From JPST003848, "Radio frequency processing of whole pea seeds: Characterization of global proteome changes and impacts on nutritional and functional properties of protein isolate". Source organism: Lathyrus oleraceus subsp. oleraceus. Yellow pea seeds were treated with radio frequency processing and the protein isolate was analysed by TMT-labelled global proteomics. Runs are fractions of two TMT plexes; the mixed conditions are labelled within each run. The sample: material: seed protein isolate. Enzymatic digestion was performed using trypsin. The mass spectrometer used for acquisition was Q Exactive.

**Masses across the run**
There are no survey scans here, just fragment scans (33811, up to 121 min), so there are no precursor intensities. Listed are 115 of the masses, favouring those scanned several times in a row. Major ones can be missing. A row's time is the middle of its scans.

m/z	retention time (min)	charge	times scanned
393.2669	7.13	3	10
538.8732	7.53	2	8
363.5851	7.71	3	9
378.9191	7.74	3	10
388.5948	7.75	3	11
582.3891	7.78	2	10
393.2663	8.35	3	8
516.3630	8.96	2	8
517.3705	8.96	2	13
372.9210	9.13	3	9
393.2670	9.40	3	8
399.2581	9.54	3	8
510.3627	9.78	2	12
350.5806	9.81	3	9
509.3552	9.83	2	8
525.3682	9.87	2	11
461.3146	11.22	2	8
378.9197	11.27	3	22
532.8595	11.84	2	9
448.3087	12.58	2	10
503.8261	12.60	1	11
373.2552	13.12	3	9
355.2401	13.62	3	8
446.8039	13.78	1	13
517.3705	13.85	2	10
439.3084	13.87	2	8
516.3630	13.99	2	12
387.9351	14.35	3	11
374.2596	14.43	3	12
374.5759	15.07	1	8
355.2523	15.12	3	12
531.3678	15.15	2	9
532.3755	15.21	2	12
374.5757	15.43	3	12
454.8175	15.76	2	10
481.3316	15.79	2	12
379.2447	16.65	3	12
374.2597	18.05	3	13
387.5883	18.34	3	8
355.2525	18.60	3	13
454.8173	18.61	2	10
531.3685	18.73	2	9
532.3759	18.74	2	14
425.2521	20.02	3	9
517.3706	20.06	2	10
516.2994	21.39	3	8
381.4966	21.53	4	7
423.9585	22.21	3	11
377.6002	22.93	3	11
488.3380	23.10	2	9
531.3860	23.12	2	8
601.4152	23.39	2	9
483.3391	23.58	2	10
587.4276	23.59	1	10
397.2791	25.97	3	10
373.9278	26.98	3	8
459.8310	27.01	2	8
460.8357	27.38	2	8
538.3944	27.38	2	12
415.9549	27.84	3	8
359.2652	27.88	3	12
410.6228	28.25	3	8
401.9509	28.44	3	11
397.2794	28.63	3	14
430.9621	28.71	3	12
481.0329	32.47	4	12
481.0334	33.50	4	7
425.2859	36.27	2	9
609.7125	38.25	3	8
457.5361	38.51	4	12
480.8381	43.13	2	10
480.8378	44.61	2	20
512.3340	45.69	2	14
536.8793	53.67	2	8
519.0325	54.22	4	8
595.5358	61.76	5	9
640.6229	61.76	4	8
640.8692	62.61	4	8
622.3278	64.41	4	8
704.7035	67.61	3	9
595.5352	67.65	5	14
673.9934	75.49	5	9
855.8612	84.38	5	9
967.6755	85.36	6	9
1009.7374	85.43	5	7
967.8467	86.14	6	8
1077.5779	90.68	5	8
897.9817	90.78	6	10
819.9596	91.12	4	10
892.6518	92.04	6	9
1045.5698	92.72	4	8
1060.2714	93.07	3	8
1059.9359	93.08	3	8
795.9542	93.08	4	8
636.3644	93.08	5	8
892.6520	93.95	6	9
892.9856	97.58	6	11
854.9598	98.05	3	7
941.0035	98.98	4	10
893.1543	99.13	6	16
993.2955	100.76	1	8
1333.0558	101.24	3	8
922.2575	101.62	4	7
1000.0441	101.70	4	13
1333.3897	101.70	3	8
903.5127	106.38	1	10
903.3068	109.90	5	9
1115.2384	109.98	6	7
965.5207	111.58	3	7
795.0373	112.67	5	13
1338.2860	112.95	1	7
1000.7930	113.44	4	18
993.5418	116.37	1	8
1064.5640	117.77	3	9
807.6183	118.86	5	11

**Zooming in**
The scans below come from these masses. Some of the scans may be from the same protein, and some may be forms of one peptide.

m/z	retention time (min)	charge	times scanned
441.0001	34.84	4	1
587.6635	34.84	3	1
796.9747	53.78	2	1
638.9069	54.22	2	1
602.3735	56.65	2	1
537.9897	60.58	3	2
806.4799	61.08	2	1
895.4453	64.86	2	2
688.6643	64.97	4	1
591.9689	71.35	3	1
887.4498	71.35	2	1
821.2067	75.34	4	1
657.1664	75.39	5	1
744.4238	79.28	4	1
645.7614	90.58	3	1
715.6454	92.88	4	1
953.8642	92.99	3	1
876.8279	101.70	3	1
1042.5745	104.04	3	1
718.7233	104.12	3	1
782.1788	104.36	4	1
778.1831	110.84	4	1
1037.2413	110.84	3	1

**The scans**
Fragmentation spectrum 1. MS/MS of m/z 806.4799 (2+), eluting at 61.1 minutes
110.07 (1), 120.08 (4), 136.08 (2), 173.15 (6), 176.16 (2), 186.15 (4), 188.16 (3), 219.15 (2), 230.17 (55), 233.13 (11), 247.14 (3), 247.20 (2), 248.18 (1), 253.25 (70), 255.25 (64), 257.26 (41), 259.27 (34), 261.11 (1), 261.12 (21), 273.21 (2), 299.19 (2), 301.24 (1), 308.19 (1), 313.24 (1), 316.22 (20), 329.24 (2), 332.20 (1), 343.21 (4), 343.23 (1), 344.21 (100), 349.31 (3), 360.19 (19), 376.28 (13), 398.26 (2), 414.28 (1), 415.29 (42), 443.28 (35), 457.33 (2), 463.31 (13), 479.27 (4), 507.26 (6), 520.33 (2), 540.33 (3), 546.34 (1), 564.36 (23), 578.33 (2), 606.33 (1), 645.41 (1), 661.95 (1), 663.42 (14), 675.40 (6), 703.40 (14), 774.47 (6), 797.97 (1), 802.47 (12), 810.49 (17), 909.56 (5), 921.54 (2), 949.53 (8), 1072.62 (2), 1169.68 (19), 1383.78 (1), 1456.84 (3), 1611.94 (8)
Candidate: (+229.16)-NVPYVFVTSK(+229.16) 99%
Protein: RNA binding protein snu13 (KIW84_041349, A0A9D4XCE2)
Peak annotations:
y1	376.28
y2	463.31
y3	564.36
y4	663.42
y5	810.49
y6	909.56
y7	1072.62
y8	1169.68
b1	344.21
b2	443.28
b3	540.33
b4	703.40
b5	802.47
b6	949.53
y3-18	546.34
y4-18	645.41
a1	316.22
a2	415.29
a4	675.40
a5	774.47
a6	921.54
precursor-17^2	797.97
precursor	1611.94
internal VF-28	219.15
internal PY-28	233.13
internal VF	247.14
internal PY	261.12
internal VPY	360.19
internal PYVF	507.26
internal PYVFV	606.33
immonium F	120.08
immonium Y	136.08
cleaved tag	230.17

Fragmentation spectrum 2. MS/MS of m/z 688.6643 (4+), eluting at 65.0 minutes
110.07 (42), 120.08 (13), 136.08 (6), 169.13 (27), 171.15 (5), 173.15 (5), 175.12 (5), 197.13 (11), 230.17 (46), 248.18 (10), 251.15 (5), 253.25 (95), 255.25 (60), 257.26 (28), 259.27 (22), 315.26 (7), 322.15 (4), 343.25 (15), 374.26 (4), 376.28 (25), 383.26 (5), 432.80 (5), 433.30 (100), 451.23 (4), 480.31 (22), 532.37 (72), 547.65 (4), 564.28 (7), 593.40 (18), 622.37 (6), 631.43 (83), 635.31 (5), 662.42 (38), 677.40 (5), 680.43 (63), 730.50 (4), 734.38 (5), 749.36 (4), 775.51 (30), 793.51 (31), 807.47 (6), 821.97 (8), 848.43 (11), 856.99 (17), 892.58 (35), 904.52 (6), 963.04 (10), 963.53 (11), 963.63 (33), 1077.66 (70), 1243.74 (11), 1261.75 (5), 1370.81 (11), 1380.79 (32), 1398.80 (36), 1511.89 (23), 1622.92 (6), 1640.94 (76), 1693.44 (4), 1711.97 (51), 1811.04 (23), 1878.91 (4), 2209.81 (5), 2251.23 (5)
Candidate: (+229.16)-IHLSLVANPSHLEAVNPVVVGK(+229.16) 99%
Protein: 2-oxoglutarate dehydrogenase, mitochondrial (KIW84_035600, A0A9D4Y1Z3)
Peak annotations:
y1	376.28
y2	433.30
y3	532.37
y4	631.43
y5	730.50
b1	343.25
b2	480.31
b3	593.40
b4	680.43
b5	793.51
b6	892.58
b8	1077.66
b10	1261.75
b11	1398.80
b12	1511.89
b13	1640.94
b13^3	547.65
b14	1711.97
b15	1811.04
b16^2	963.04
b4-18	662.42
b5-18	775.51
b10-18	1243.74
b10-18^2	622.37
b11-18	1380.79
b13-18	1622.92
a1	315.26
a11	1370.81
internal PV-28	169.13
internal PV	197.13
internal HL	251.15
internal PSH	322.15
internal HLEA	451.23
internal PSHLE	564.28
internal PSHLEA	635.31
immonium H	110.07
cleaved tag	230.17

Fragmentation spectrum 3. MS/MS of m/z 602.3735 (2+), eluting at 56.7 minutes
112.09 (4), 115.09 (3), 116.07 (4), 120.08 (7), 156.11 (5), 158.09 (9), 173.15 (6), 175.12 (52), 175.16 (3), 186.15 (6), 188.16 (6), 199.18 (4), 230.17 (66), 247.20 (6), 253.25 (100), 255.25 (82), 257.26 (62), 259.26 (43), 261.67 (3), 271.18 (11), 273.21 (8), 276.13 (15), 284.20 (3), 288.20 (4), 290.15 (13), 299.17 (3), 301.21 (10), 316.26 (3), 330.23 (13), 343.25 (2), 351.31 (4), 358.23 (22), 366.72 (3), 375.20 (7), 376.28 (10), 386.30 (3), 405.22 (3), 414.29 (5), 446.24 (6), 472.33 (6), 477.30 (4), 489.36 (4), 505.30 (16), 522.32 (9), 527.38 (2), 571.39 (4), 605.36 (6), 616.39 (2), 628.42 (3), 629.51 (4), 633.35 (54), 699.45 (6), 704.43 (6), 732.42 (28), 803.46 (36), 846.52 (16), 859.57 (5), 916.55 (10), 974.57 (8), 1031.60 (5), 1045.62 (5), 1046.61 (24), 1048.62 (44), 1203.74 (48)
Candidate: (+229.16)-QFQVALLR 99%
Protein: argininosuccinate lyase (KIW84_051596, A0A9D5AG87)
Peak annotations:
y1	175.12
y2	288.20
y4	472.33
y5	571.39
y6	699.45
y7	846.52
b1	358.23
b2	505.30
b3	633.35
b4	732.42
b5	803.46
b6	916.55
y1-17	158.09
y2-17	271.18
a1	330.23
a2	477.30
a3	605.36
a4	704.43
precursor	1203.74
internal VAL	284.20
internal QVA	299.17
internal FQV	375.20
internal FQVA	446.24
immonium R-17	112.09
immonium F	120.08
cleaved tag	230.17

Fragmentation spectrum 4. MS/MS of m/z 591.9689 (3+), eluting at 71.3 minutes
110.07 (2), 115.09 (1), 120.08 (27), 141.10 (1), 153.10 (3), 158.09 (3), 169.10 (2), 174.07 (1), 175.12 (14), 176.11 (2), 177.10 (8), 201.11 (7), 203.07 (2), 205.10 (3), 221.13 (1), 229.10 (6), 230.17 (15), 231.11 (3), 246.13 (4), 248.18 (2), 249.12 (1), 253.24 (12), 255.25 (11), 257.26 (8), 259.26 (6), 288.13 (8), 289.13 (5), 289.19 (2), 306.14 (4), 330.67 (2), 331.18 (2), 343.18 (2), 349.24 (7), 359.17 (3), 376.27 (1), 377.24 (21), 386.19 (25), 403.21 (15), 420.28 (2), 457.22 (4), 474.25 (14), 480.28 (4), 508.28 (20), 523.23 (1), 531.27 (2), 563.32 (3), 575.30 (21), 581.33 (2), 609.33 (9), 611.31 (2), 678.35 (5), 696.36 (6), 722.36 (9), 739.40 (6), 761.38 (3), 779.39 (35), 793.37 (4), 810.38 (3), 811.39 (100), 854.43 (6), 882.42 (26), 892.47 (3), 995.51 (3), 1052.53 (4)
Candidate: (+229.16)-FMTSDALGFTAPMR 99%
Protein: argininosuccinate lyase (KIW84_051596, A0A9D5AG87)
Peak annotations:
y1	175.12
y3	403.21
y4	474.25
y5	575.30
y6	722.36
y7	779.39
y8	892.47
b1	377.24
b2	508.28
b3	609.33
b4	696.36
b5	811.39
b6	882.42
b7	995.51
b8	1052.53
y1-17	158.09
y2-17	289.13
y3-17	386.19
y4-17	457.22
y7-18	761.38
b4-18	678.35
b5-18	793.37
a1	349.24
a2	480.28
a3	581.33
a6	854.43
internal AP-28	141.10
internal AP	169.10
internal GF-28	177.10
internal PM-28	201.11
internal SD	203.07
internal GF	205.10
internal FT-28	221.13
internal PM	229.10
internal FT-18	231.11
internal FT	249.12
internal GFT-18	288.13
internal GFT	306.14
immonium F	120.08
cleaved tag	230.17

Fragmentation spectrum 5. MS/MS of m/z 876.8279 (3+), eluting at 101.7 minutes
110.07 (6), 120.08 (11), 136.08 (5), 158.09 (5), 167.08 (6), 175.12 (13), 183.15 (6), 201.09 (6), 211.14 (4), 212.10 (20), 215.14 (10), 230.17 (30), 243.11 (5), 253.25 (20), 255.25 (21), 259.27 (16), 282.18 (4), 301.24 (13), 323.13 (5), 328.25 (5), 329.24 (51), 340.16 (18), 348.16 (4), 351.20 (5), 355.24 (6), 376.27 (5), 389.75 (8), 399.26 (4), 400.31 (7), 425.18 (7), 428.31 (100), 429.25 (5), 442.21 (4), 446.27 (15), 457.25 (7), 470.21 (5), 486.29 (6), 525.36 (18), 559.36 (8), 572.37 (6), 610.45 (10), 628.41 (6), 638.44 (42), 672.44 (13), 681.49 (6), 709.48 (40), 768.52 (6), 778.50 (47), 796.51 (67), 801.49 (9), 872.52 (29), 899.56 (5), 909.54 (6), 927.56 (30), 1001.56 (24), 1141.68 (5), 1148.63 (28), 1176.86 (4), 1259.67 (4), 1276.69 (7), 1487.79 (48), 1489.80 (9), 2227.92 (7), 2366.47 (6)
Candidate: (+229.16)-VVPLASMLTPNQFEAELLTGLR 99%
Protein: pyridoxal kinase (KIW84_021346, A0A9D4Y9M6)
Peak annotations:
y1	175.12
y4	446.27
y5	559.36
y6	672.44
y7	801.49
y8	872.52
y9	1001.56
y10	1148.63
y11	1276.69
y13	1487.79
b1	329.24
b2	428.31
b3	525.36
b4	638.44
b5	709.48
b6	796.51
b7	927.56
b9	1141.68
y1-17	158.09
y4-17	429.25
y11-17	1259.67
b6-18	778.50
b7-18	909.54
a1	301.24
a2	400.31
a4	610.45
a5	681.49
a6	768.52
a7	899.56
internal PL-28	183.15
internal EA	201.09
internal PL	211.14
internal PN	212.10
internal LT	215.14
internal NQ	243.11
internal PLA	282.18
internal PNQ	340.16
internal FEA	348.16
immonium F	120.08
cleaved tag	230.17

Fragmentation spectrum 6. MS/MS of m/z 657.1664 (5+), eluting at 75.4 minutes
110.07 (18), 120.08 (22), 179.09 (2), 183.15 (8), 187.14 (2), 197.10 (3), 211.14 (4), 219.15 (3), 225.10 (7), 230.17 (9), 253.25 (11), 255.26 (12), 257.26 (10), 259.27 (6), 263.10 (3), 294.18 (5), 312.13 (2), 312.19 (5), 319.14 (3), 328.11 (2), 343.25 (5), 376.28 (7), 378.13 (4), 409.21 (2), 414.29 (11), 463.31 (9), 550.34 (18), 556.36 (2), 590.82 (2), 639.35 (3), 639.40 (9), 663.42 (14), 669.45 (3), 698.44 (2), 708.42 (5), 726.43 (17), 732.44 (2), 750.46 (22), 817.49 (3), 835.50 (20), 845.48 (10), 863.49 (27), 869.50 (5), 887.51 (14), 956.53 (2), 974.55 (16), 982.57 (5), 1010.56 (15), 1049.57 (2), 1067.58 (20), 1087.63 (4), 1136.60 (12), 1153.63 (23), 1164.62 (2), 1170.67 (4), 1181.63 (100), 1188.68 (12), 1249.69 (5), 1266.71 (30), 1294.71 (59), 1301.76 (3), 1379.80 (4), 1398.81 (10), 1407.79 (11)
Candidate: (+229.16)-LAPQSHFGNIIVFDDPITLSHSLSSK(+229.16) 99%
Protein: Disease resistance response protein 206 (PI206, P13240)
Peak annotations:
y1	376.28
y2	463.31
y3	550.34
y4	663.42
y5	750.46
y6	887.51
y7	974.55
y8	1087.63
y9	1188.68
y10	1301.76
y11	1398.81
b1	343.25
b2	414.29
b4	639.40
b5	726.43
b6	863.49
b7	1010.56
b8	1067.58
b9	1181.63
b10	1294.71
b11	1407.79
y5-18	732.44
y6-18	869.50
y7-18	956.53
y9-18	1170.67
b5-18	708.42
b6-18	845.48
b8-18	1049.57
b10-17^2	639.35
a5	698.44
a6	835.50
a7	982.57
a9	1153.63
a10	1266.71
a11	1379.80
internal PI-28	183.15
internal SH-28	197.10
internal PI	211.14
internal SH	225.10
internal FD	263.10
internal PIT-18	294.18
internal SHS	312.13
internal PIT	312.19
internal FGN	319.14
internal DDP	328.11
internal FDD	378.13
immonium H	110.07
immonium F	120.08
cleaved tag	230.17

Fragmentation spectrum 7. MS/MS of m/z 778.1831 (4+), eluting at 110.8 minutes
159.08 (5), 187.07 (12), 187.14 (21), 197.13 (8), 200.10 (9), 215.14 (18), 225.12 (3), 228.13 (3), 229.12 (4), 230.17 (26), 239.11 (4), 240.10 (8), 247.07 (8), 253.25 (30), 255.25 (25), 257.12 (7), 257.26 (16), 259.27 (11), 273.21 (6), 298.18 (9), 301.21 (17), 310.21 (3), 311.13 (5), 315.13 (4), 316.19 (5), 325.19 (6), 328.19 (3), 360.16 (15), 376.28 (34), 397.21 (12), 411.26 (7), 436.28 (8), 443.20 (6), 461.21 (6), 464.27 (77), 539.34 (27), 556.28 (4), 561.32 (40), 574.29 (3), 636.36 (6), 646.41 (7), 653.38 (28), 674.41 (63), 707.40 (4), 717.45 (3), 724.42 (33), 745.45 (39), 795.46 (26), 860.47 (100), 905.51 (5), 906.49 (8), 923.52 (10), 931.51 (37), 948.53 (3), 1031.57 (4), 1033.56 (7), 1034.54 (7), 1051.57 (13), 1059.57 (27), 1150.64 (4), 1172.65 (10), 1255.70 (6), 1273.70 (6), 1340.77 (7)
Candidate: (+229.16)-AYPLADAQLTITIMDLVQQAANYK(+229.16) 99%
Protein: RNA binding protein snu13 (KIW84_041349, A0A9D4XCE2)
Peak annotations:
y1	376.28
y2	539.34
y3	653.38
y4	724.42
y5	795.46
y6	923.52
y7	1051.57
y8	1150.64
b1	301.21
b2	464.27
b3	561.32
b4	674.41
b5	745.45
b6	860.47
b7	931.51
b8	1059.57
b9	1172.65
b10	1273.70
y3-17	636.36
y4-17	707.40
y6-17	906.49
y7-17	1034.54
b10-18	1255.70
a1	273.21
a2	436.28
a4	646.41
a5	717.45
a8	1031.57
internal AD-28	159.08
internal AD	187.07
internal LT-28	187.14
internal LT-18	197.13
internal AQ	200.10
internal LT	215.14
internal VQ	228.13
internal DL	229.12
internal MD	247.07
internal QQ	257.12
internal TIT-18	298.18
internal DAQ	315.13
internal TIT	316.19
internal DLV	328.19
internal IMD	360.16
internal PLAD	397.21
internal TIMD	461.21
cleaved tag	230.17

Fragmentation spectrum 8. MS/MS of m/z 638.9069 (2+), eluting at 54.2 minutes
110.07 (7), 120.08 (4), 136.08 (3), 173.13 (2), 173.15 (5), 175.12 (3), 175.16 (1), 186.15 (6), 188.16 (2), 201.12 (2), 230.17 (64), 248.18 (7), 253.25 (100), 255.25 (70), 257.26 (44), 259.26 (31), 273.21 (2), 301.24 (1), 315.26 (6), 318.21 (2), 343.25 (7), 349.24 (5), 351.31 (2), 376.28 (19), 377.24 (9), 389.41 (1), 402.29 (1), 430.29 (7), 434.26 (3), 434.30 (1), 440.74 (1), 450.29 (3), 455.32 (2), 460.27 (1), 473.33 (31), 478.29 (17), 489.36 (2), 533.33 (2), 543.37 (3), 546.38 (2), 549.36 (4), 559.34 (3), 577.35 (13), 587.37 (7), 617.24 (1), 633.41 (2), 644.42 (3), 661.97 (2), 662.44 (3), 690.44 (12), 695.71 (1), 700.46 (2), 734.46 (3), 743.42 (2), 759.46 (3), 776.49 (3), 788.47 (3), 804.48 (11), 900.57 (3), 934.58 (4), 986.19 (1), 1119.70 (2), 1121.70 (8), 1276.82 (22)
Candidate: (+229.16)-FTVLNPK(+229.16) 99%
Protein: ATP citrate synthase (KIW84_023126, A0A9D4YG27)
Peak annotations:
y1	376.28
y2	473.33
y3	587.37
y4	700.46
y6	900.57
b1	377.24
b2	478.29
b3	577.35
b4	690.44
b5	804.48
y2-18	455.32
b2-18	460.27
b3-18	559.34
a1	349.24
a2	450.29
a3	549.36
a4	662.44
a5	776.49
immonium F	120.08
cleaved tag	230.17

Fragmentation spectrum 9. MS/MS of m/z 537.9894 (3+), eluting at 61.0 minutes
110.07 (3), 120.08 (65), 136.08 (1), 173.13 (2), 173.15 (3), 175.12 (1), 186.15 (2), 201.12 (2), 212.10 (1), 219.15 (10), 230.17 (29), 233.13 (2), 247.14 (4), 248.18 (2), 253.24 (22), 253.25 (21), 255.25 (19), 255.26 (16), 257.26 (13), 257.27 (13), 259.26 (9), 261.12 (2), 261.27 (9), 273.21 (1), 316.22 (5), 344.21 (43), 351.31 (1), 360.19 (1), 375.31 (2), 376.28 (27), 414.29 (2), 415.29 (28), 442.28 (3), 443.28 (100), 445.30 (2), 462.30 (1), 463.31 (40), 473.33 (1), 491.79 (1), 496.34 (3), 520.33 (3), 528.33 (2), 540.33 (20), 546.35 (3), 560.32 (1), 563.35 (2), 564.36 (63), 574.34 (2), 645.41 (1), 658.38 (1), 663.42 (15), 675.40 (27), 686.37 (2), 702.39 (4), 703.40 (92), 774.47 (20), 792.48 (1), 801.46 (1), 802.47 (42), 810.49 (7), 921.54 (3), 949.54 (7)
Same neutral mass as scan 1, at another charge and at about the same time. Shared peaks include that scan's b4, b5, b6, y1, y2, y3, y4 and y5.
Candidate: (+229.16)-NVPYVFVTSK(+229.16) 99%
Protein: RNA binding protein snu13 (KIW84_041349, A0A9D4XCE2)
Peak annotations:
y1	376.28
y2	463.31
y3	564.36
y4	663.42
y5	810.49
b1	344.21
b2	443.28
b3	540.33
b4	703.40
b5	802.47
b6	949.54
y2-18	445.30
y3-18	546.35
y4-18	645.41
y5-18	792.48
b4-17	686.37
a1	316.22
a2	415.29
a4	675.40
a5	774.47
a6	921.54
internal VT-28	173.13
internal VT	201.12
internal VF-28	219.15
internal PY-28	233.13
internal VF	247.14
internal PY	261.12
internal VPY	360.19
immonium F	120.08
immonium Y	136.08
cleaved tag	230.17

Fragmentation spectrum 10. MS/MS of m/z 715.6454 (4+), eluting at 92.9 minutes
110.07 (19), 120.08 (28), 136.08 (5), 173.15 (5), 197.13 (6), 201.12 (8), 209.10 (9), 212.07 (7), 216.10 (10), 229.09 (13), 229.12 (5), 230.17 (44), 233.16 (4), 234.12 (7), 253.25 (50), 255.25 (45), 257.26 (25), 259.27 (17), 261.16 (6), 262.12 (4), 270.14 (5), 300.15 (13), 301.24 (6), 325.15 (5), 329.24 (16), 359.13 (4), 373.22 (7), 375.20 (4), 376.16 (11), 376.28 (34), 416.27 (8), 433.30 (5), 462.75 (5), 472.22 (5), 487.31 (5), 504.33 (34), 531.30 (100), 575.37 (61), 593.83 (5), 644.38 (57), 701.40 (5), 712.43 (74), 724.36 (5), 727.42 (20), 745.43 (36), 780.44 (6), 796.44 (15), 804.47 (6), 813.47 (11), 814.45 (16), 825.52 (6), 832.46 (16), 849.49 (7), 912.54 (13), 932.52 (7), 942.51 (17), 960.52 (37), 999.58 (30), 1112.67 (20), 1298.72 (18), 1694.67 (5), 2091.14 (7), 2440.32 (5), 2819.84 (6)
Candidate: (+229.16)-VSDLTSQINNFLADISSLHAQK(+229.16) 99%
Protein: NAB domain-containing protein (KIW84_070753, A0A9D4VIP6)
Peak annotations:
y1	376.28
y2	504.33
y3	575.37
y4	712.43
y5	825.52
y6	912.54
y7	999.58
y8	1112.67
y10	1298.72
b1	329.24
b2	416.27
b3	531.30
b4	644.38
b5	745.43
b6	832.46
b7	960.52
y2-17	487.31
b5-18	727.42
b6-18	814.45
b7-18	942.51
a1	301.24
a6	804.47
a7	932.52
internal IS	201.12
internal HA	209.10
internal SQ	216.10
internal NN	229.09
internal DL	229.12
internal FL-28	233.16
internal NF-28	234.12
internal FL	261.16
internal NF	262.12
internal LAD	300.15
internal NFL	375.20
internal NNF	376.16
immonium H	110.07
immonium F	120.08
cleaved tag	230.17

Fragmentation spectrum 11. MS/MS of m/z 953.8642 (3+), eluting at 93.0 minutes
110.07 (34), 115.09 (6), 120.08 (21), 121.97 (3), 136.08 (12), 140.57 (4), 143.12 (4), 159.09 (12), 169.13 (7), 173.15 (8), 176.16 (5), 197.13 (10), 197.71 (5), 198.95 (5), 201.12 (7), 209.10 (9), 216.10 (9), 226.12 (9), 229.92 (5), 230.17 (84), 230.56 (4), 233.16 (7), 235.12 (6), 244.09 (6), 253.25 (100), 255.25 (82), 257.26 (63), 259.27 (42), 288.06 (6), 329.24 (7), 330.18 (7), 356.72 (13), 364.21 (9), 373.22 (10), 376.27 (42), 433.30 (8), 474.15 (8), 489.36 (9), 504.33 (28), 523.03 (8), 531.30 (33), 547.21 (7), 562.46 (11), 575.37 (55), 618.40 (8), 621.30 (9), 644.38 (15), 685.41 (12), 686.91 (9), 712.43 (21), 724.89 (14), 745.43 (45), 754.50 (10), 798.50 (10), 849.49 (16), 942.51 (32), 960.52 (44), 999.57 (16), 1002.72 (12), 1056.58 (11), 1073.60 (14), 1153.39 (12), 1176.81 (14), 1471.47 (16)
The same neutral mass as scan 10, at another charge and at about the same time. The peaks in common include scan 10's b4, b5, b7, y1, y2, y3, y4 and y7.
Candidate: (+229.16)-VSDLTSQINNFLADISSLHAQK(+229.16) 99%
Protein: NAB domain-containing protein (KIW84_070753, A0A9D4VIP6)
Peak annotations:
y1	376.27
y2	504.33
y3	575.37
y4	712.43
y4^2	356.72
y7	999.57
b1	329.24
b3	531.30
b4	644.38
b5	745.43
b7	960.52
b8	1073.60
b7-18	942.51
b8-17	1056.58
immonium H	110.07
immonium F	120.08
cleaved tag	230.17

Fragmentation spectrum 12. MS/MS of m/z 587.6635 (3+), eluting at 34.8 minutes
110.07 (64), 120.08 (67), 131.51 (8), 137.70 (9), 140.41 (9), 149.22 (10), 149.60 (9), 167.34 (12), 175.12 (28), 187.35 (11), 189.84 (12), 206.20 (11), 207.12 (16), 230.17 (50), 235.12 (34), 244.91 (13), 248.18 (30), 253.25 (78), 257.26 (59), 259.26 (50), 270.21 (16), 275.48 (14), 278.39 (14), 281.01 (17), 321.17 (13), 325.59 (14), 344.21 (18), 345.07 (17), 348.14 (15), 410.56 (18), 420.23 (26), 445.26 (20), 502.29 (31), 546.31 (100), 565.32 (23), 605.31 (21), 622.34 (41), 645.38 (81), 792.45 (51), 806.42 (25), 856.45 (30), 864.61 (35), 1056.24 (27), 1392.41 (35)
Candidate: (+229.16)-NTTVFIPHGPGHVR 99%
Protein: Hypersensitive-induced response protein 4 (KIW84_013176, A0A9D5BJB3)
Peak annotations:
y1	175.12
y5	565.32
y6	622.34
y8	856.45
b1	344.21
b2	445.26
b3	546.31
b4	645.38
b5	792.45
y6-17	605.31
internal PH-28	207.12
internal PH	235.12
immonium H	110.07
immonium F	120.08
cleaved tag	230.17

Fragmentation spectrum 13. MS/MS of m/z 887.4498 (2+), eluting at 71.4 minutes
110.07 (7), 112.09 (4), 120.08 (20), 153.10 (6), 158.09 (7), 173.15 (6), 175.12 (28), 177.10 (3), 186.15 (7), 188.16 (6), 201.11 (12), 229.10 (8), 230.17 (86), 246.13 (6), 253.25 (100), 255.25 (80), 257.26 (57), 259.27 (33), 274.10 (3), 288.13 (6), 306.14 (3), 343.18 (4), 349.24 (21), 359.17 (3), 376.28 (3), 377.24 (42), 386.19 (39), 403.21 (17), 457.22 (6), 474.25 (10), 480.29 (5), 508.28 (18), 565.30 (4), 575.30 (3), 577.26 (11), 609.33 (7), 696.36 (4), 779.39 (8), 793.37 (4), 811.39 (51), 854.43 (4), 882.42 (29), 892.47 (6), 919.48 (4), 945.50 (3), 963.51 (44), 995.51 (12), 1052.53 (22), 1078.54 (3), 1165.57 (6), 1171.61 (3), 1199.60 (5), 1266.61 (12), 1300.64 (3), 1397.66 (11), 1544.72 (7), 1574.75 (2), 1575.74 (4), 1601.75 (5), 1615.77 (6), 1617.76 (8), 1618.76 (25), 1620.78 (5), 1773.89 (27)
Same neutral mass as scan 4, at another charge and at about the same time. Recurring here: scan 4's b7, b8, y1, y3, y4, y5, y7 and y8.
Candidate: (+229.16)-FMTSDALGFTAPMR 99%
Protein: argininosuccinate lyase (KIW84_051596, A0A9D5AG87)
Peak annotations:
y1	175.12
y3	403.21
y4	474.25
y5	575.30
y7	779.39
y8	892.47
y9	963.51
y10	1078.54
y11	1165.57
y12	1266.61
y13	1397.66
b1	377.24
b2	508.28
b3	609.33
b4	696.36
b5	811.39
b6	882.42
b7	995.51
b8	1052.53
b9	1199.60
b10	1300.64
y1-17	158.09
y3-17	386.19
y4-17	457.22
y9-18	945.50
b5-18	793.37
a1	349.24
a2	480.29
a6	854.43
a9	1171.61
precursor	1773.89
internal PM-28	201.11
internal PM	229.10
internal SDA	274.10
internal GFT-18	288.13
internal GFT	306.14
immonium R-17	112.09
immonium F	120.08
cleaved tag	230.17

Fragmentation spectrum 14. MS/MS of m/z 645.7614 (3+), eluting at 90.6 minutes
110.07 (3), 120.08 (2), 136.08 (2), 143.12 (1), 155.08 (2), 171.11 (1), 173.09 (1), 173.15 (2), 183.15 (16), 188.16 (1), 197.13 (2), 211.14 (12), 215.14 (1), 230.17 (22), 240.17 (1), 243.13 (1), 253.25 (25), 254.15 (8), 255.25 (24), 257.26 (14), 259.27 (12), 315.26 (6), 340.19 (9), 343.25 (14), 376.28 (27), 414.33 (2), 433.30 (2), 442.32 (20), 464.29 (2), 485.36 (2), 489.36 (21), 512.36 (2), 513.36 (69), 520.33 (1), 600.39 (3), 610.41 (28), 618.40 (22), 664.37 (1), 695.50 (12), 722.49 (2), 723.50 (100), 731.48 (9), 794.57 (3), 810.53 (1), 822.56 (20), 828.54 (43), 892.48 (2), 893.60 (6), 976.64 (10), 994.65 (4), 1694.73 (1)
Candidate: (+229.16)-IVAPLVATLPLEIK(+229.16) 99%
Protein: ATP citrate synthase (KIW84_023126, A0A9D4YG27)
Peak annotations:
y1	376.28
y2	489.36
y3	618.40
y4	731.48
y5	828.54
b1	343.25
b2	442.32
b3	513.36
b4	610.41
b5	723.50
b6	822.56
b7	893.60
b8	994.65
y3-18	600.39
y5-18	810.53
b8-18	976.64
a1	315.26
a2	414.33
a3	485.36
a5	695.50
a6	794.57
internal VA-28	143.12
internal AT-18	155.08
internal VA	171.11
internal AT	173.09
internal PL-28	183.15
internal TL-18	197.13
internal PL	211.14
internal TL	215.14
internal LE	243.13
internal PLE	340.19
cleaved tag	230.17

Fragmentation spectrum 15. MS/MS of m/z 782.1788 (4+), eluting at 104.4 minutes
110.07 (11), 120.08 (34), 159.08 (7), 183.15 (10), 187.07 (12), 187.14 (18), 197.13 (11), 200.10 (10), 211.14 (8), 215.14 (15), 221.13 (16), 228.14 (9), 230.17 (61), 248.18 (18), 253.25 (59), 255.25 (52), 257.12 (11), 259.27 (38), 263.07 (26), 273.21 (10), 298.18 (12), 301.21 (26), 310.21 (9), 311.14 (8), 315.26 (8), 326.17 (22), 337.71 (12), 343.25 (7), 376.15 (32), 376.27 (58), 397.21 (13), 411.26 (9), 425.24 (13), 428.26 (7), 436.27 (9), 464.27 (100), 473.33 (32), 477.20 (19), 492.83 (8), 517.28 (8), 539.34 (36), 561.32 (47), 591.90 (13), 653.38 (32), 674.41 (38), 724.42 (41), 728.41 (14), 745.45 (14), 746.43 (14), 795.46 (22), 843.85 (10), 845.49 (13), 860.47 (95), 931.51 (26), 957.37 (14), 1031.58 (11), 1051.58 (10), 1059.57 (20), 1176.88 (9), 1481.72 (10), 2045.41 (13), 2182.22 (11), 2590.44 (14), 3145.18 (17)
Against scan 7, the neutral mass is about 15.98 Da heavier. Shared peaks include that scan's b7, b8, y1, y2, y3, y4, y5 and y7.
Candidate: (+229.16)-AYPLADAQLTITIM(+15.99)DLVQQAANYK(+229.16) 99%
Protein: RNA binding protein snu13 (KIW84_041349, A0A9D4XCE2)
Peak annotations:
y1	376.27
y2	539.34
y3	653.38
y4	724.42
y5	795.46
y7	1051.58
b1	301.21
b2	464.27
b3	561.32
b4	674.41
b5	745.45
b6	860.47
b7	931.51
b8	1059.57
a1	273.21
a2	436.27
internal AD-28	159.08
internal PL-28	183.15
internal AD	187.07
internal LT-28	187.14
internal LT-18	197.13
internal AQ	200.10
internal PL	211.14
internal LT	215.14
internal VQ	228.14
internal QQ	257.12
internal M(+15.99)D	263.07
internal IM(+15.99)D	376.15
internal PLAD	397.21
internal TIM(+15.99)D	477.20
cleaved tag	230.17

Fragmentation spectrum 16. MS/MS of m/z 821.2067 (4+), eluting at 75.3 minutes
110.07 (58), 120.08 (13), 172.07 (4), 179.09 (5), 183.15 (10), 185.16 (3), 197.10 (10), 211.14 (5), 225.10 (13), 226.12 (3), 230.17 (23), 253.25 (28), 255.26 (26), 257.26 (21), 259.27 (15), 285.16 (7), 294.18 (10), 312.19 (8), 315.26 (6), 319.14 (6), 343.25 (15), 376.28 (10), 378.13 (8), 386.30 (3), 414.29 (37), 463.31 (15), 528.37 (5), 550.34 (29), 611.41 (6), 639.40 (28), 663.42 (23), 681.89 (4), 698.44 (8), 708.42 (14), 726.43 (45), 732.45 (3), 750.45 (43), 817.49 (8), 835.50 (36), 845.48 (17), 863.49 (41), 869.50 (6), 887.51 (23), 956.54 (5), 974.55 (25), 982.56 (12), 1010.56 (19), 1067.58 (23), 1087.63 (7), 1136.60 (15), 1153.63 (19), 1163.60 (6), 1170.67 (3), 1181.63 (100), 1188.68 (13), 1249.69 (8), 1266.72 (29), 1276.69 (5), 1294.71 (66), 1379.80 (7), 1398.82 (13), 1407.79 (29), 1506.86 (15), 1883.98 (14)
The same neutral mass as scan 6, at another charge and at about the same time. Recurring here: that scan's y3, y4, y5, y6, y7, y8, y9 and y11.
Candidate: (+229.16)-LAPQSHFGNIIVFDDPITLSHSLSSK(+229.16) 99%
Protein: Disease resistance response protein 206 (PI206, P13240)
Peak annotations:
y1	376.28
y2	463.31
y3	550.34
y4	663.42
y5	750.45
y6	887.51
y7	974.55
y8	1087.63
y9	1188.68
y11	1398.82
b1	343.25
b2	414.29
b4	639.40
b5	726.43
b6	863.49
b7	1010.56
b8	1067.58
b9	1181.63
b10	1294.71
b11	1407.79
b12	1506.86
b15	1883.98
y5-18	732.45
y6-18	869.50
y7-18	956.54
y9-18	1170.67
b5-18	708.42
b6-18	845.48
b10-18	1276.69
a1	315.26
a2	386.30
a4	611.41
a5	698.44
a6	835.50
a7	982.56
a9	1153.63
a10	1266.72
a11	1379.80
internal GN	172.07
internal PI-28	183.15
internal SH-28	197.10
internal PI	211.14
internal SH	225.10
internal PQ	226.12
internal GNI	285.16
internal PIT-18	294.18
internal PIT	312.19
internal FGN	319.14
internal FDD	378.13
immonium H	110.07
immonium F	120.08
cleaved tag	230.17

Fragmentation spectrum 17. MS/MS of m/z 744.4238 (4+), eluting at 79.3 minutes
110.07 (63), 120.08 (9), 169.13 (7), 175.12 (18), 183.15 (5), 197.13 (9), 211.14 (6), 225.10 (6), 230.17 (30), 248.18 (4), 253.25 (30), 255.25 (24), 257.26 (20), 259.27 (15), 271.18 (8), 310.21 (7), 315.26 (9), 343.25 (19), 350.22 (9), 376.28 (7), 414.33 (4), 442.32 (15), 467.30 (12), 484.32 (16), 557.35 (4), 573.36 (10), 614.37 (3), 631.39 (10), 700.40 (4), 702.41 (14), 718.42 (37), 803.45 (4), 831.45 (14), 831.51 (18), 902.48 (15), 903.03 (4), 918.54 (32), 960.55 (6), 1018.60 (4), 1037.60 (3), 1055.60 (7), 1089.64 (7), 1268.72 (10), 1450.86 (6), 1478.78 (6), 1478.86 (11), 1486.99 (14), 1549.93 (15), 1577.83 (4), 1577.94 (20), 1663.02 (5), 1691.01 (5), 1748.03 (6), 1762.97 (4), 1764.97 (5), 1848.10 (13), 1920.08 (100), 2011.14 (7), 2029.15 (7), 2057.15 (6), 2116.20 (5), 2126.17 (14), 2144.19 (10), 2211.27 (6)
Candidate: (+229.16)-LVMEEAPLRPLVLGGDHSISFPVIR 99%
Protein: arginase (KIW84_076429, A0A9D4VY69)
Peak annotations:
y1	175.12
y4	484.32
y5	631.39
y6	718.42
y7	831.51
y8	918.54
y9	1055.60
b1	343.25
b2	442.32
b3	573.36
b4	702.41
b5	831.45
b6	902.48
b9	1268.72
b11	1478.86
b12	1577.94
b13	1691.01
b14	1748.03
b15^2	903.03
b16	1920.08
b16^2	960.55
b17	2057.15
b18	2144.19
y2-17	271.18
y4-17	467.30
y5-17	614.37
y9-18	1037.60
b18-18	2126.17
a1	315.26
a2	414.33
a5	803.45
a11	1450.86
a12	1549.93
a13	1663.02
a17	2029.15
internal PV-28	169.13
internal PL-28	183.15
internal PV	197.13
internal PL	211.14
internal HS	225.10
internal PLV	310.21
immonium H	110.07
immonium F	120.08
cleaved tag	230.17

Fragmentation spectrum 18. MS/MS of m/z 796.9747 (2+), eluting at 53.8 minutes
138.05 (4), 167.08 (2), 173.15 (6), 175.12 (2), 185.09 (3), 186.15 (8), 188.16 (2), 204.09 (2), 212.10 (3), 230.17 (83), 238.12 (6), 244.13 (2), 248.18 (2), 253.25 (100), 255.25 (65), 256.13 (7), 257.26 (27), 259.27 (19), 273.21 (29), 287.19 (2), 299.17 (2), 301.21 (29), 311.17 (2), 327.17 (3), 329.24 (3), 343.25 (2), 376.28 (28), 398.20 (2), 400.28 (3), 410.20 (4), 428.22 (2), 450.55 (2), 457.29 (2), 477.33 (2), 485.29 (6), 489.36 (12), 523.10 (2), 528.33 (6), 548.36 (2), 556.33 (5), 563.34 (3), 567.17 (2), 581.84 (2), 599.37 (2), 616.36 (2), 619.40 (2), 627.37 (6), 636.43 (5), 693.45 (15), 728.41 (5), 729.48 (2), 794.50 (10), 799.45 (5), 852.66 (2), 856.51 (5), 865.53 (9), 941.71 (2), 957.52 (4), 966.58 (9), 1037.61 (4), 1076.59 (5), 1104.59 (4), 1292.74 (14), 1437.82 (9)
Candidate: (+229.16)-APSAATATGFLK(+229.16) 99%
Protein: 2-oxoglutarate dehydrogenase, mitochondrial (KIW84_035600, A0A9D4Y1Z3)
Peak annotations:
y1	376.28
y2	489.36
y3	636.43
y4	693.45
y5	794.50
y6	865.53
y7	966.58
y8	1037.61
y11	1292.74
b1	301.21
b3	485.29
b4	556.33
b5	627.37
b6	728.41
b7	799.45
b9	957.52
b10	1104.59
y3-17	619.40
a1	273.21
a3	457.29
a4	528.33
a5	599.37
a10	1076.59
internal PSA-18	238.12
internal AAT	244.13
internal PSA	256.13
internal PSAA	327.17
internal PSAAT	428.22
cleaved tag	230.17

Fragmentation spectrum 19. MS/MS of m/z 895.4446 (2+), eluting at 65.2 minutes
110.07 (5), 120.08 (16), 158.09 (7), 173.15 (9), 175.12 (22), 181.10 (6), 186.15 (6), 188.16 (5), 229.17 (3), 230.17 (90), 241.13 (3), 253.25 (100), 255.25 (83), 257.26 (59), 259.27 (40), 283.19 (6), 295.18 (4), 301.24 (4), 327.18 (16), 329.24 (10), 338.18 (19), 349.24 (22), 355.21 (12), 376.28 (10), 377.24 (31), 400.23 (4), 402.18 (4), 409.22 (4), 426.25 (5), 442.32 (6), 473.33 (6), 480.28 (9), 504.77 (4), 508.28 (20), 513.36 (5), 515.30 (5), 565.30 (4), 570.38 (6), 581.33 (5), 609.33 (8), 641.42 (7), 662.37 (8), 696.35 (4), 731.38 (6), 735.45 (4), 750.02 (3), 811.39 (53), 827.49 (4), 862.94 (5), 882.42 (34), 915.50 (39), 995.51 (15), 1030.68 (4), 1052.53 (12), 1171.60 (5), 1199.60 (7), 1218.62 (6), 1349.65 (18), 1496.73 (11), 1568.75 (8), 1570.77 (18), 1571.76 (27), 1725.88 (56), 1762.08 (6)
Relative to scan 13, this peptide measures about 15.99 Da heavier. The peaks in common include that scan's b3, b4, b5, b6, b7, b8, b9 and y1.
Candidate: (+229.16)-FMTSDALGFTAPM(+15.99)R 99%
Protein: argininosuccinate lyase (KIW84_051596, A0A9D5AG87)
Peak annotations:
y1	175.12
b1	377.24
b2	508.28
b3	609.33
b4	696.35
b5	811.39
b6	882.42
b7	995.51
b8	1052.53
b9	1199.60
y1-17	158.09
y3-64	355.21
y3-17	402.18
y4-64	426.25
y7-64	731.38
y9-64	915.50
y12-64	1218.62
y13-64	1349.65
a1	349.24
a2	480.28
a3	581.33
a9	1171.60
immonium F	120.08
cleaved tag	230.17

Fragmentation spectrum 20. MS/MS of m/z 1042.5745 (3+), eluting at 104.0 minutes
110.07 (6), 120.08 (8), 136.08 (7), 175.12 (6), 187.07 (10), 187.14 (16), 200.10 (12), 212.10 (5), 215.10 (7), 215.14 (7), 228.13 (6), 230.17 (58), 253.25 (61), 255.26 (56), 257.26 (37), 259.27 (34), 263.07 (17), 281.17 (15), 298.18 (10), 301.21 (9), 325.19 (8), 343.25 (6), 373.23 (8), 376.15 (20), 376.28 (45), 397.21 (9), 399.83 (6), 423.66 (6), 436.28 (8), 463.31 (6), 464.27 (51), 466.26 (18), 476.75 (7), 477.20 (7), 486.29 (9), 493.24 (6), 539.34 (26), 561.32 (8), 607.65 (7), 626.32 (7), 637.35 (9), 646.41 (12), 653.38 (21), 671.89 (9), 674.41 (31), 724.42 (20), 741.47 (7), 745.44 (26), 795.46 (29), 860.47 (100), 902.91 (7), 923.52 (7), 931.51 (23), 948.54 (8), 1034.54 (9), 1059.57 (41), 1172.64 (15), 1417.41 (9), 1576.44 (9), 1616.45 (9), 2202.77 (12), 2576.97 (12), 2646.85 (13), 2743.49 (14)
Same neutral mass as scan 15, at another charge and at about the same time. The peaks in common include that scan's b6, b7, b8, y1, y2, y3, y4 and y5.
Candidate: (+229.16)-AYPLADAQLTITIM(+15.99)DLVQQAANYK(+229.16) 99%
Protein: RNA binding protein snu13 (KIW84_041349, A0A9D4XCE2)
Peak annotations:
y1	376.28
y2	539.34
y3	653.38
y4	724.42
y5	795.46
y6	923.52
b1	301.21
b2	464.27
b3	561.32
b4	674.41
b5	745.44
b6	860.47
b7	931.51
b8	1059.57
b9	1172.64
y7-17	1034.54
a2	436.28
a4	646.41
internal AD	187.07
internal LT-28	187.14
internal LT	215.14
internal VQ	228.13
internal M(+15.99)D	263.07
internal IM(+15.99)D	376.15
internal PLAD	397.21
internal TIM(+15.99)D	477.20
immonium Y	136.08
cleaved tag	230.17

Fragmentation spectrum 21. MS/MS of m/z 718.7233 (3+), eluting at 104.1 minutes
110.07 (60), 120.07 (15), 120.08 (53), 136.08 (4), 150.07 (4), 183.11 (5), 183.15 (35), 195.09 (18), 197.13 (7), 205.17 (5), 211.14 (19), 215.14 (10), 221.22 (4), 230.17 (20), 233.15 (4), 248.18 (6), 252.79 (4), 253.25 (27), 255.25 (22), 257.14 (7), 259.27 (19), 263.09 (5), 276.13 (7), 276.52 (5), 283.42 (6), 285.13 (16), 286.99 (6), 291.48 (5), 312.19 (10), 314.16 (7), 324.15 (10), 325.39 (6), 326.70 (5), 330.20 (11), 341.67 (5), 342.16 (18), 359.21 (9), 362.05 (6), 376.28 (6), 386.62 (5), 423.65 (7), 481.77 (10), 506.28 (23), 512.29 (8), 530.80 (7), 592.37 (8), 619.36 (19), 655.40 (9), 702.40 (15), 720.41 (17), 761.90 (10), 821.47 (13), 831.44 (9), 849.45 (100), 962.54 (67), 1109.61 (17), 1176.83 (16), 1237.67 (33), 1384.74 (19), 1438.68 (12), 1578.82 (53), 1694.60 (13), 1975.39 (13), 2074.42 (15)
Candidate: (+229.16)-EFLTELFQFHGFVPLT 99%
Protein: Acetyl-coenzyme A carboxylase carboxyl transferase subunit beta, chloroplastic (accD, P18823)
Peak annotations:
y1	120.07
y2	233.15
y3	330.20
b1	359.21
b2	506.28
b3	619.36
b4	720.41
b5	849.45
b6	962.54
b7	1109.61
b8	1237.67
b9	1384.74
b11	1578.82
y2-18	215.14
y3-18	312.19
b4-18	702.40
b5-18	831.44
a5	821.47
internal PL-28	183.15
internal HG	195.09
internal VP	197.13
internal PL	211.14
internal FH-28	257.14
internal FQ	276.13
internal FH	285.13
internal FHG	342.16
immonium H	110.07
immonium F	120.08
cleaved tag	230.17

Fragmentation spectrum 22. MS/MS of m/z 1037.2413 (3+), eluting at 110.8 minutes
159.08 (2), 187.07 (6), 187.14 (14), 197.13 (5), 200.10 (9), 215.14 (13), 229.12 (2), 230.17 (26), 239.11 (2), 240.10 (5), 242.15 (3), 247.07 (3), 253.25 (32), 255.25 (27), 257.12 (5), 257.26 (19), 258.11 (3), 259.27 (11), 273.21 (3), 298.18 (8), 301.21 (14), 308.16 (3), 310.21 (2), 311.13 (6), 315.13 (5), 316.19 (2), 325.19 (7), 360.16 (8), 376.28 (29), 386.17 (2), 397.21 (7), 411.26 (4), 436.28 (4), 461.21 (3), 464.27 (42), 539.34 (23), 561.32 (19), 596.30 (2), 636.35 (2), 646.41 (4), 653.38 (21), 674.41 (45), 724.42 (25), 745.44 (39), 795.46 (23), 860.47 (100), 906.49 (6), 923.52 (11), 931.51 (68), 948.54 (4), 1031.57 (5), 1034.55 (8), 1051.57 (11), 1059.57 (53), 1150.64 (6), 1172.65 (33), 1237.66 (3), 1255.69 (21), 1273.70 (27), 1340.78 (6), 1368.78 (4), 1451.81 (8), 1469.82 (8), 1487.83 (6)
Same neutral mass as scan 7, at another charge and at about the same time. Shared peaks include scan 7's y1, y2, y3, y4, y5, y6, y7 and y8.
Candidate: (+229.16)-AYPLADAQLTITIMDLVQQAANYK(+229.16) 99%
Protein: RNA binding protein snu13 (KIW84_041349, A0A9D4XCE2)
Peak annotations:
y1	376.28
y2	539.34
y3	653.38
y4	724.42
y5	795.46
y6	923.52
y7	1051.57
y8	1150.64
b1	301.21
b2	464.27
b3	561.32
b4	674.41
b5	745.44
b6	860.47
b7	931.51
b8	1059.57
b9	1172.65
b10	1273.70
b12	1487.83
y3-17	636.35
y6-17	906.49
y7-17	1034.55
b10-18	1255.69
b11-18	1368.78
b12-18	1469.82
a1	273.21
a2	436.28
a4	646.41
precursor-17^3	1031.57
internal AD-28	159.08
internal AD	187.07
internal LT-28	187.14
internal LT-18	197.13
internal AQ	200.10
internal LT	215.14
internal DL	229.12
internal QL	242.15
internal MD	247.07
internal QQ	257.12
internal ADA	258.11
internal TIT-18	298.18
internal DAQ	315.13
internal TIT	316.19
internal IMD	360.16
internal ADAQ	386.17
internal PLAD	397.21
internal TIMD	461.21
internal PLADAQ	596.30
cleaved tag	230.17

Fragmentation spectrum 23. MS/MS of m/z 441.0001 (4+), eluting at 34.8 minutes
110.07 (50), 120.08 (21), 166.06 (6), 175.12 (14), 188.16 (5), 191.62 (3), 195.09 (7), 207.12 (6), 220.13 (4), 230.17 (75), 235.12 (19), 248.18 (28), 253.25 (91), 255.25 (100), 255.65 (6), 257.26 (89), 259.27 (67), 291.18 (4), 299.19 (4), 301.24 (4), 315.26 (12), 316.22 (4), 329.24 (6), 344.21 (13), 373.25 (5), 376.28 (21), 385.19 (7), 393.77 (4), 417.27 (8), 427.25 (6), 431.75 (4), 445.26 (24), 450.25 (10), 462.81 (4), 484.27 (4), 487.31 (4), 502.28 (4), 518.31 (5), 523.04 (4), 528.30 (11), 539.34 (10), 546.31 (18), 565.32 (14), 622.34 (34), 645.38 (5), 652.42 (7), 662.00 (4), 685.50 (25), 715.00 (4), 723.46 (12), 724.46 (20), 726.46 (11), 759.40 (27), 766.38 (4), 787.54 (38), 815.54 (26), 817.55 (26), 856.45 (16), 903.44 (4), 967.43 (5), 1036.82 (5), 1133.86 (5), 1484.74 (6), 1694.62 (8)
Same neutral mass as scan 12, in a different charge state and at about the same time. Shared peaks include scan 12's b1, b2, b3, b4, y1, y5, y6 and y8.
Candidate: (+229.16)-NTTVFIPHGPGHVR 99%
Protein: Hypersensitive-induced response protein 4 (KIW84_013176, A0A9D5BJB3)
Peak annotations:
y1	175.12
y5	565.32
y6	622.34
y7	759.40
y8	856.45
b1	344.21
b2	445.26
b3	546.31
b4	645.38
y4-18	450.25
b2-18	427.25
b3-18	528.30
a1	316.22
a2	417.27
a3	518.31
immonium H	110.07
immonium F	120.08
cleaved tag	230.17

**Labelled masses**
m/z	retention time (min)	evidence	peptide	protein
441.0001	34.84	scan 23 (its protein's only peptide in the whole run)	(+229.16)-NTTVFIPHGPGHVR	Hypersensitive-induced response protein 4 (A0A9D5BJB3) (rests on one peptide)
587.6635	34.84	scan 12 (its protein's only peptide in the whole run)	(+229.16)-NTTVFIPHGPGHVR	Hypersensitive-induced response protein 4 (A0A9D5BJB3) (rests on one peptide)
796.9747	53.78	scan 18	(+229.16)-APSAATATGFLK(+229.16)	2-oxoglutarate dehydrogenase, mitochondrial (A0A9D4Y1Z3)
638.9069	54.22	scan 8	(+229.16)-FTVLNPK(+229.16)	ATP citrate synthase (A0A9D4YG27)
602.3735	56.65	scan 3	(+229.16)-QFQVALLR	argininosuccinate lyase (A0A9D5AG87)
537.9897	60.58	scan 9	(+229.16)-NVPYVFVTSK(+229.16)	RNA binding protein snu13 (A0A9D4XCE2)
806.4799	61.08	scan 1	(+229.16)-NVPYVFVTSK(+229.16)	RNA binding protein snu13 (A0A9D4XCE2)
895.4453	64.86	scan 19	(+229.16)-FMTSDALGFTAPM(+15.99)R	argininosuccinate lyase (A0A9D5AG87)
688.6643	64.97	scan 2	(+229.16)-IHLSLVANPSHLEAVNPVVVGK(+229.16)	2-oxoglutarate dehydrogenase, mitochondrial (A0A9D4Y1Z3)
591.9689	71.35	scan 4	(+229.16)-FMTSDALGFTAPMR	argininosuccinate lyase (A0A9D5AG87)
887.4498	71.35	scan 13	(+229.16)-FMTSDALGFTAPMR	argininosuccinate lyase (A0A9D5AG87)
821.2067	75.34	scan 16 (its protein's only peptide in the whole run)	(+229.16)-LAPQSHFGNIIVFDDPITLSHSLSSK(+229.16)	PI206 (rests on one peptide)
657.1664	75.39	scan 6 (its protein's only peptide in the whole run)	(+229.16)-LAPQSHFGNIIVFDDPITLSHSLSSK(+229.16)	PI206 (rests on one peptide)
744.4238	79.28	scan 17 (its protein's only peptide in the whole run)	(+229.16)-LVMEEAPLRPLVLGGDHSISFPVIR	arginase (A0A9D4VY69) (rests on one peptide)
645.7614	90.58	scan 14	(+229.16)-IVAPLVATLPLEIK(+229.16)	ATP citrate synthase (A0A9D4YG27)
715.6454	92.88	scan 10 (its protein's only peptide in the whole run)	(+229.16)-VSDLTSQINNFLADISSLHAQK(+229.16)	NAB domain-containing protein (A0A9D4VIP6) (rests on one peptide)
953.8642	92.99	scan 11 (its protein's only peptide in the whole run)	(+229.16)-VSDLTSQINNFLADISSLHAQK(+229.16)	NAB domain-containing protein (A0A9D4VIP6) (rests on one peptide)
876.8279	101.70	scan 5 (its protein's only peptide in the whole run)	(+229.16)-VVPLASMLTPNQFEAELLTGLR	pyridoxal kinase (A0A9D4Y9M6) (rests on one peptide)
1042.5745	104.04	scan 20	(+229.16)-AYPLADAQLTITIM(+15.99)DLVQQAANYK(+229.16)	RNA binding protein snu13 (A0A9D4XCE2)
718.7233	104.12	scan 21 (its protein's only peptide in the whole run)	(+229.16)-EFLTELFQFHGFVPLT	accD (rests on one peptide)
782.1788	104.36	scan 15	(+229.16)-AYPLADAQLTITIM(+15.99)DLVQQAANYK(+229.16)	RNA binding protein snu13 (A0A9D4XCE2)
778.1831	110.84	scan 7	(+229.16)-AYPLADAQLTITIMDLVQQAANYK(+229.16)	RNA binding protein snu13 (A0A9D4XCE2)
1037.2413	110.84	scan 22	(+229.16)-AYPLADAQLTITIMDLVQQAANYK(+229.16)	RNA binding protein snu13 (A0A9D4XCE2)

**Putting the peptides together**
- Scans 1, 7, 9, 15, 20 and 22: 2 peptides of RNA binding protein snu13 (KIW84_041349, A0A9D4XCE2). These scans cover residues 108-131 and 175-184 of its 226 residues.
- Scans 2 and 18: 2 peptides of 2-oxoglutarate dehydrogenase, mitochondrial (KIW84_035600, A0A9D4Y1Z3). These scans cover residues 357-378 and 989-1000 of its 1023 residues.
- Scans 3, 4, 13 and 19: 2 peptides of argininosuccinate lyase (KIW84_051596, A0A9D5AG87). These scans cover residues 208-215 and 284-297 of its 533 residues.
- Scans 8 and 14: 2 peptides of ATP citrate synthase (KIW84_023126, A0A9D4YG27). These scans cover residues 162-175 and 263-269 of its 423 residues.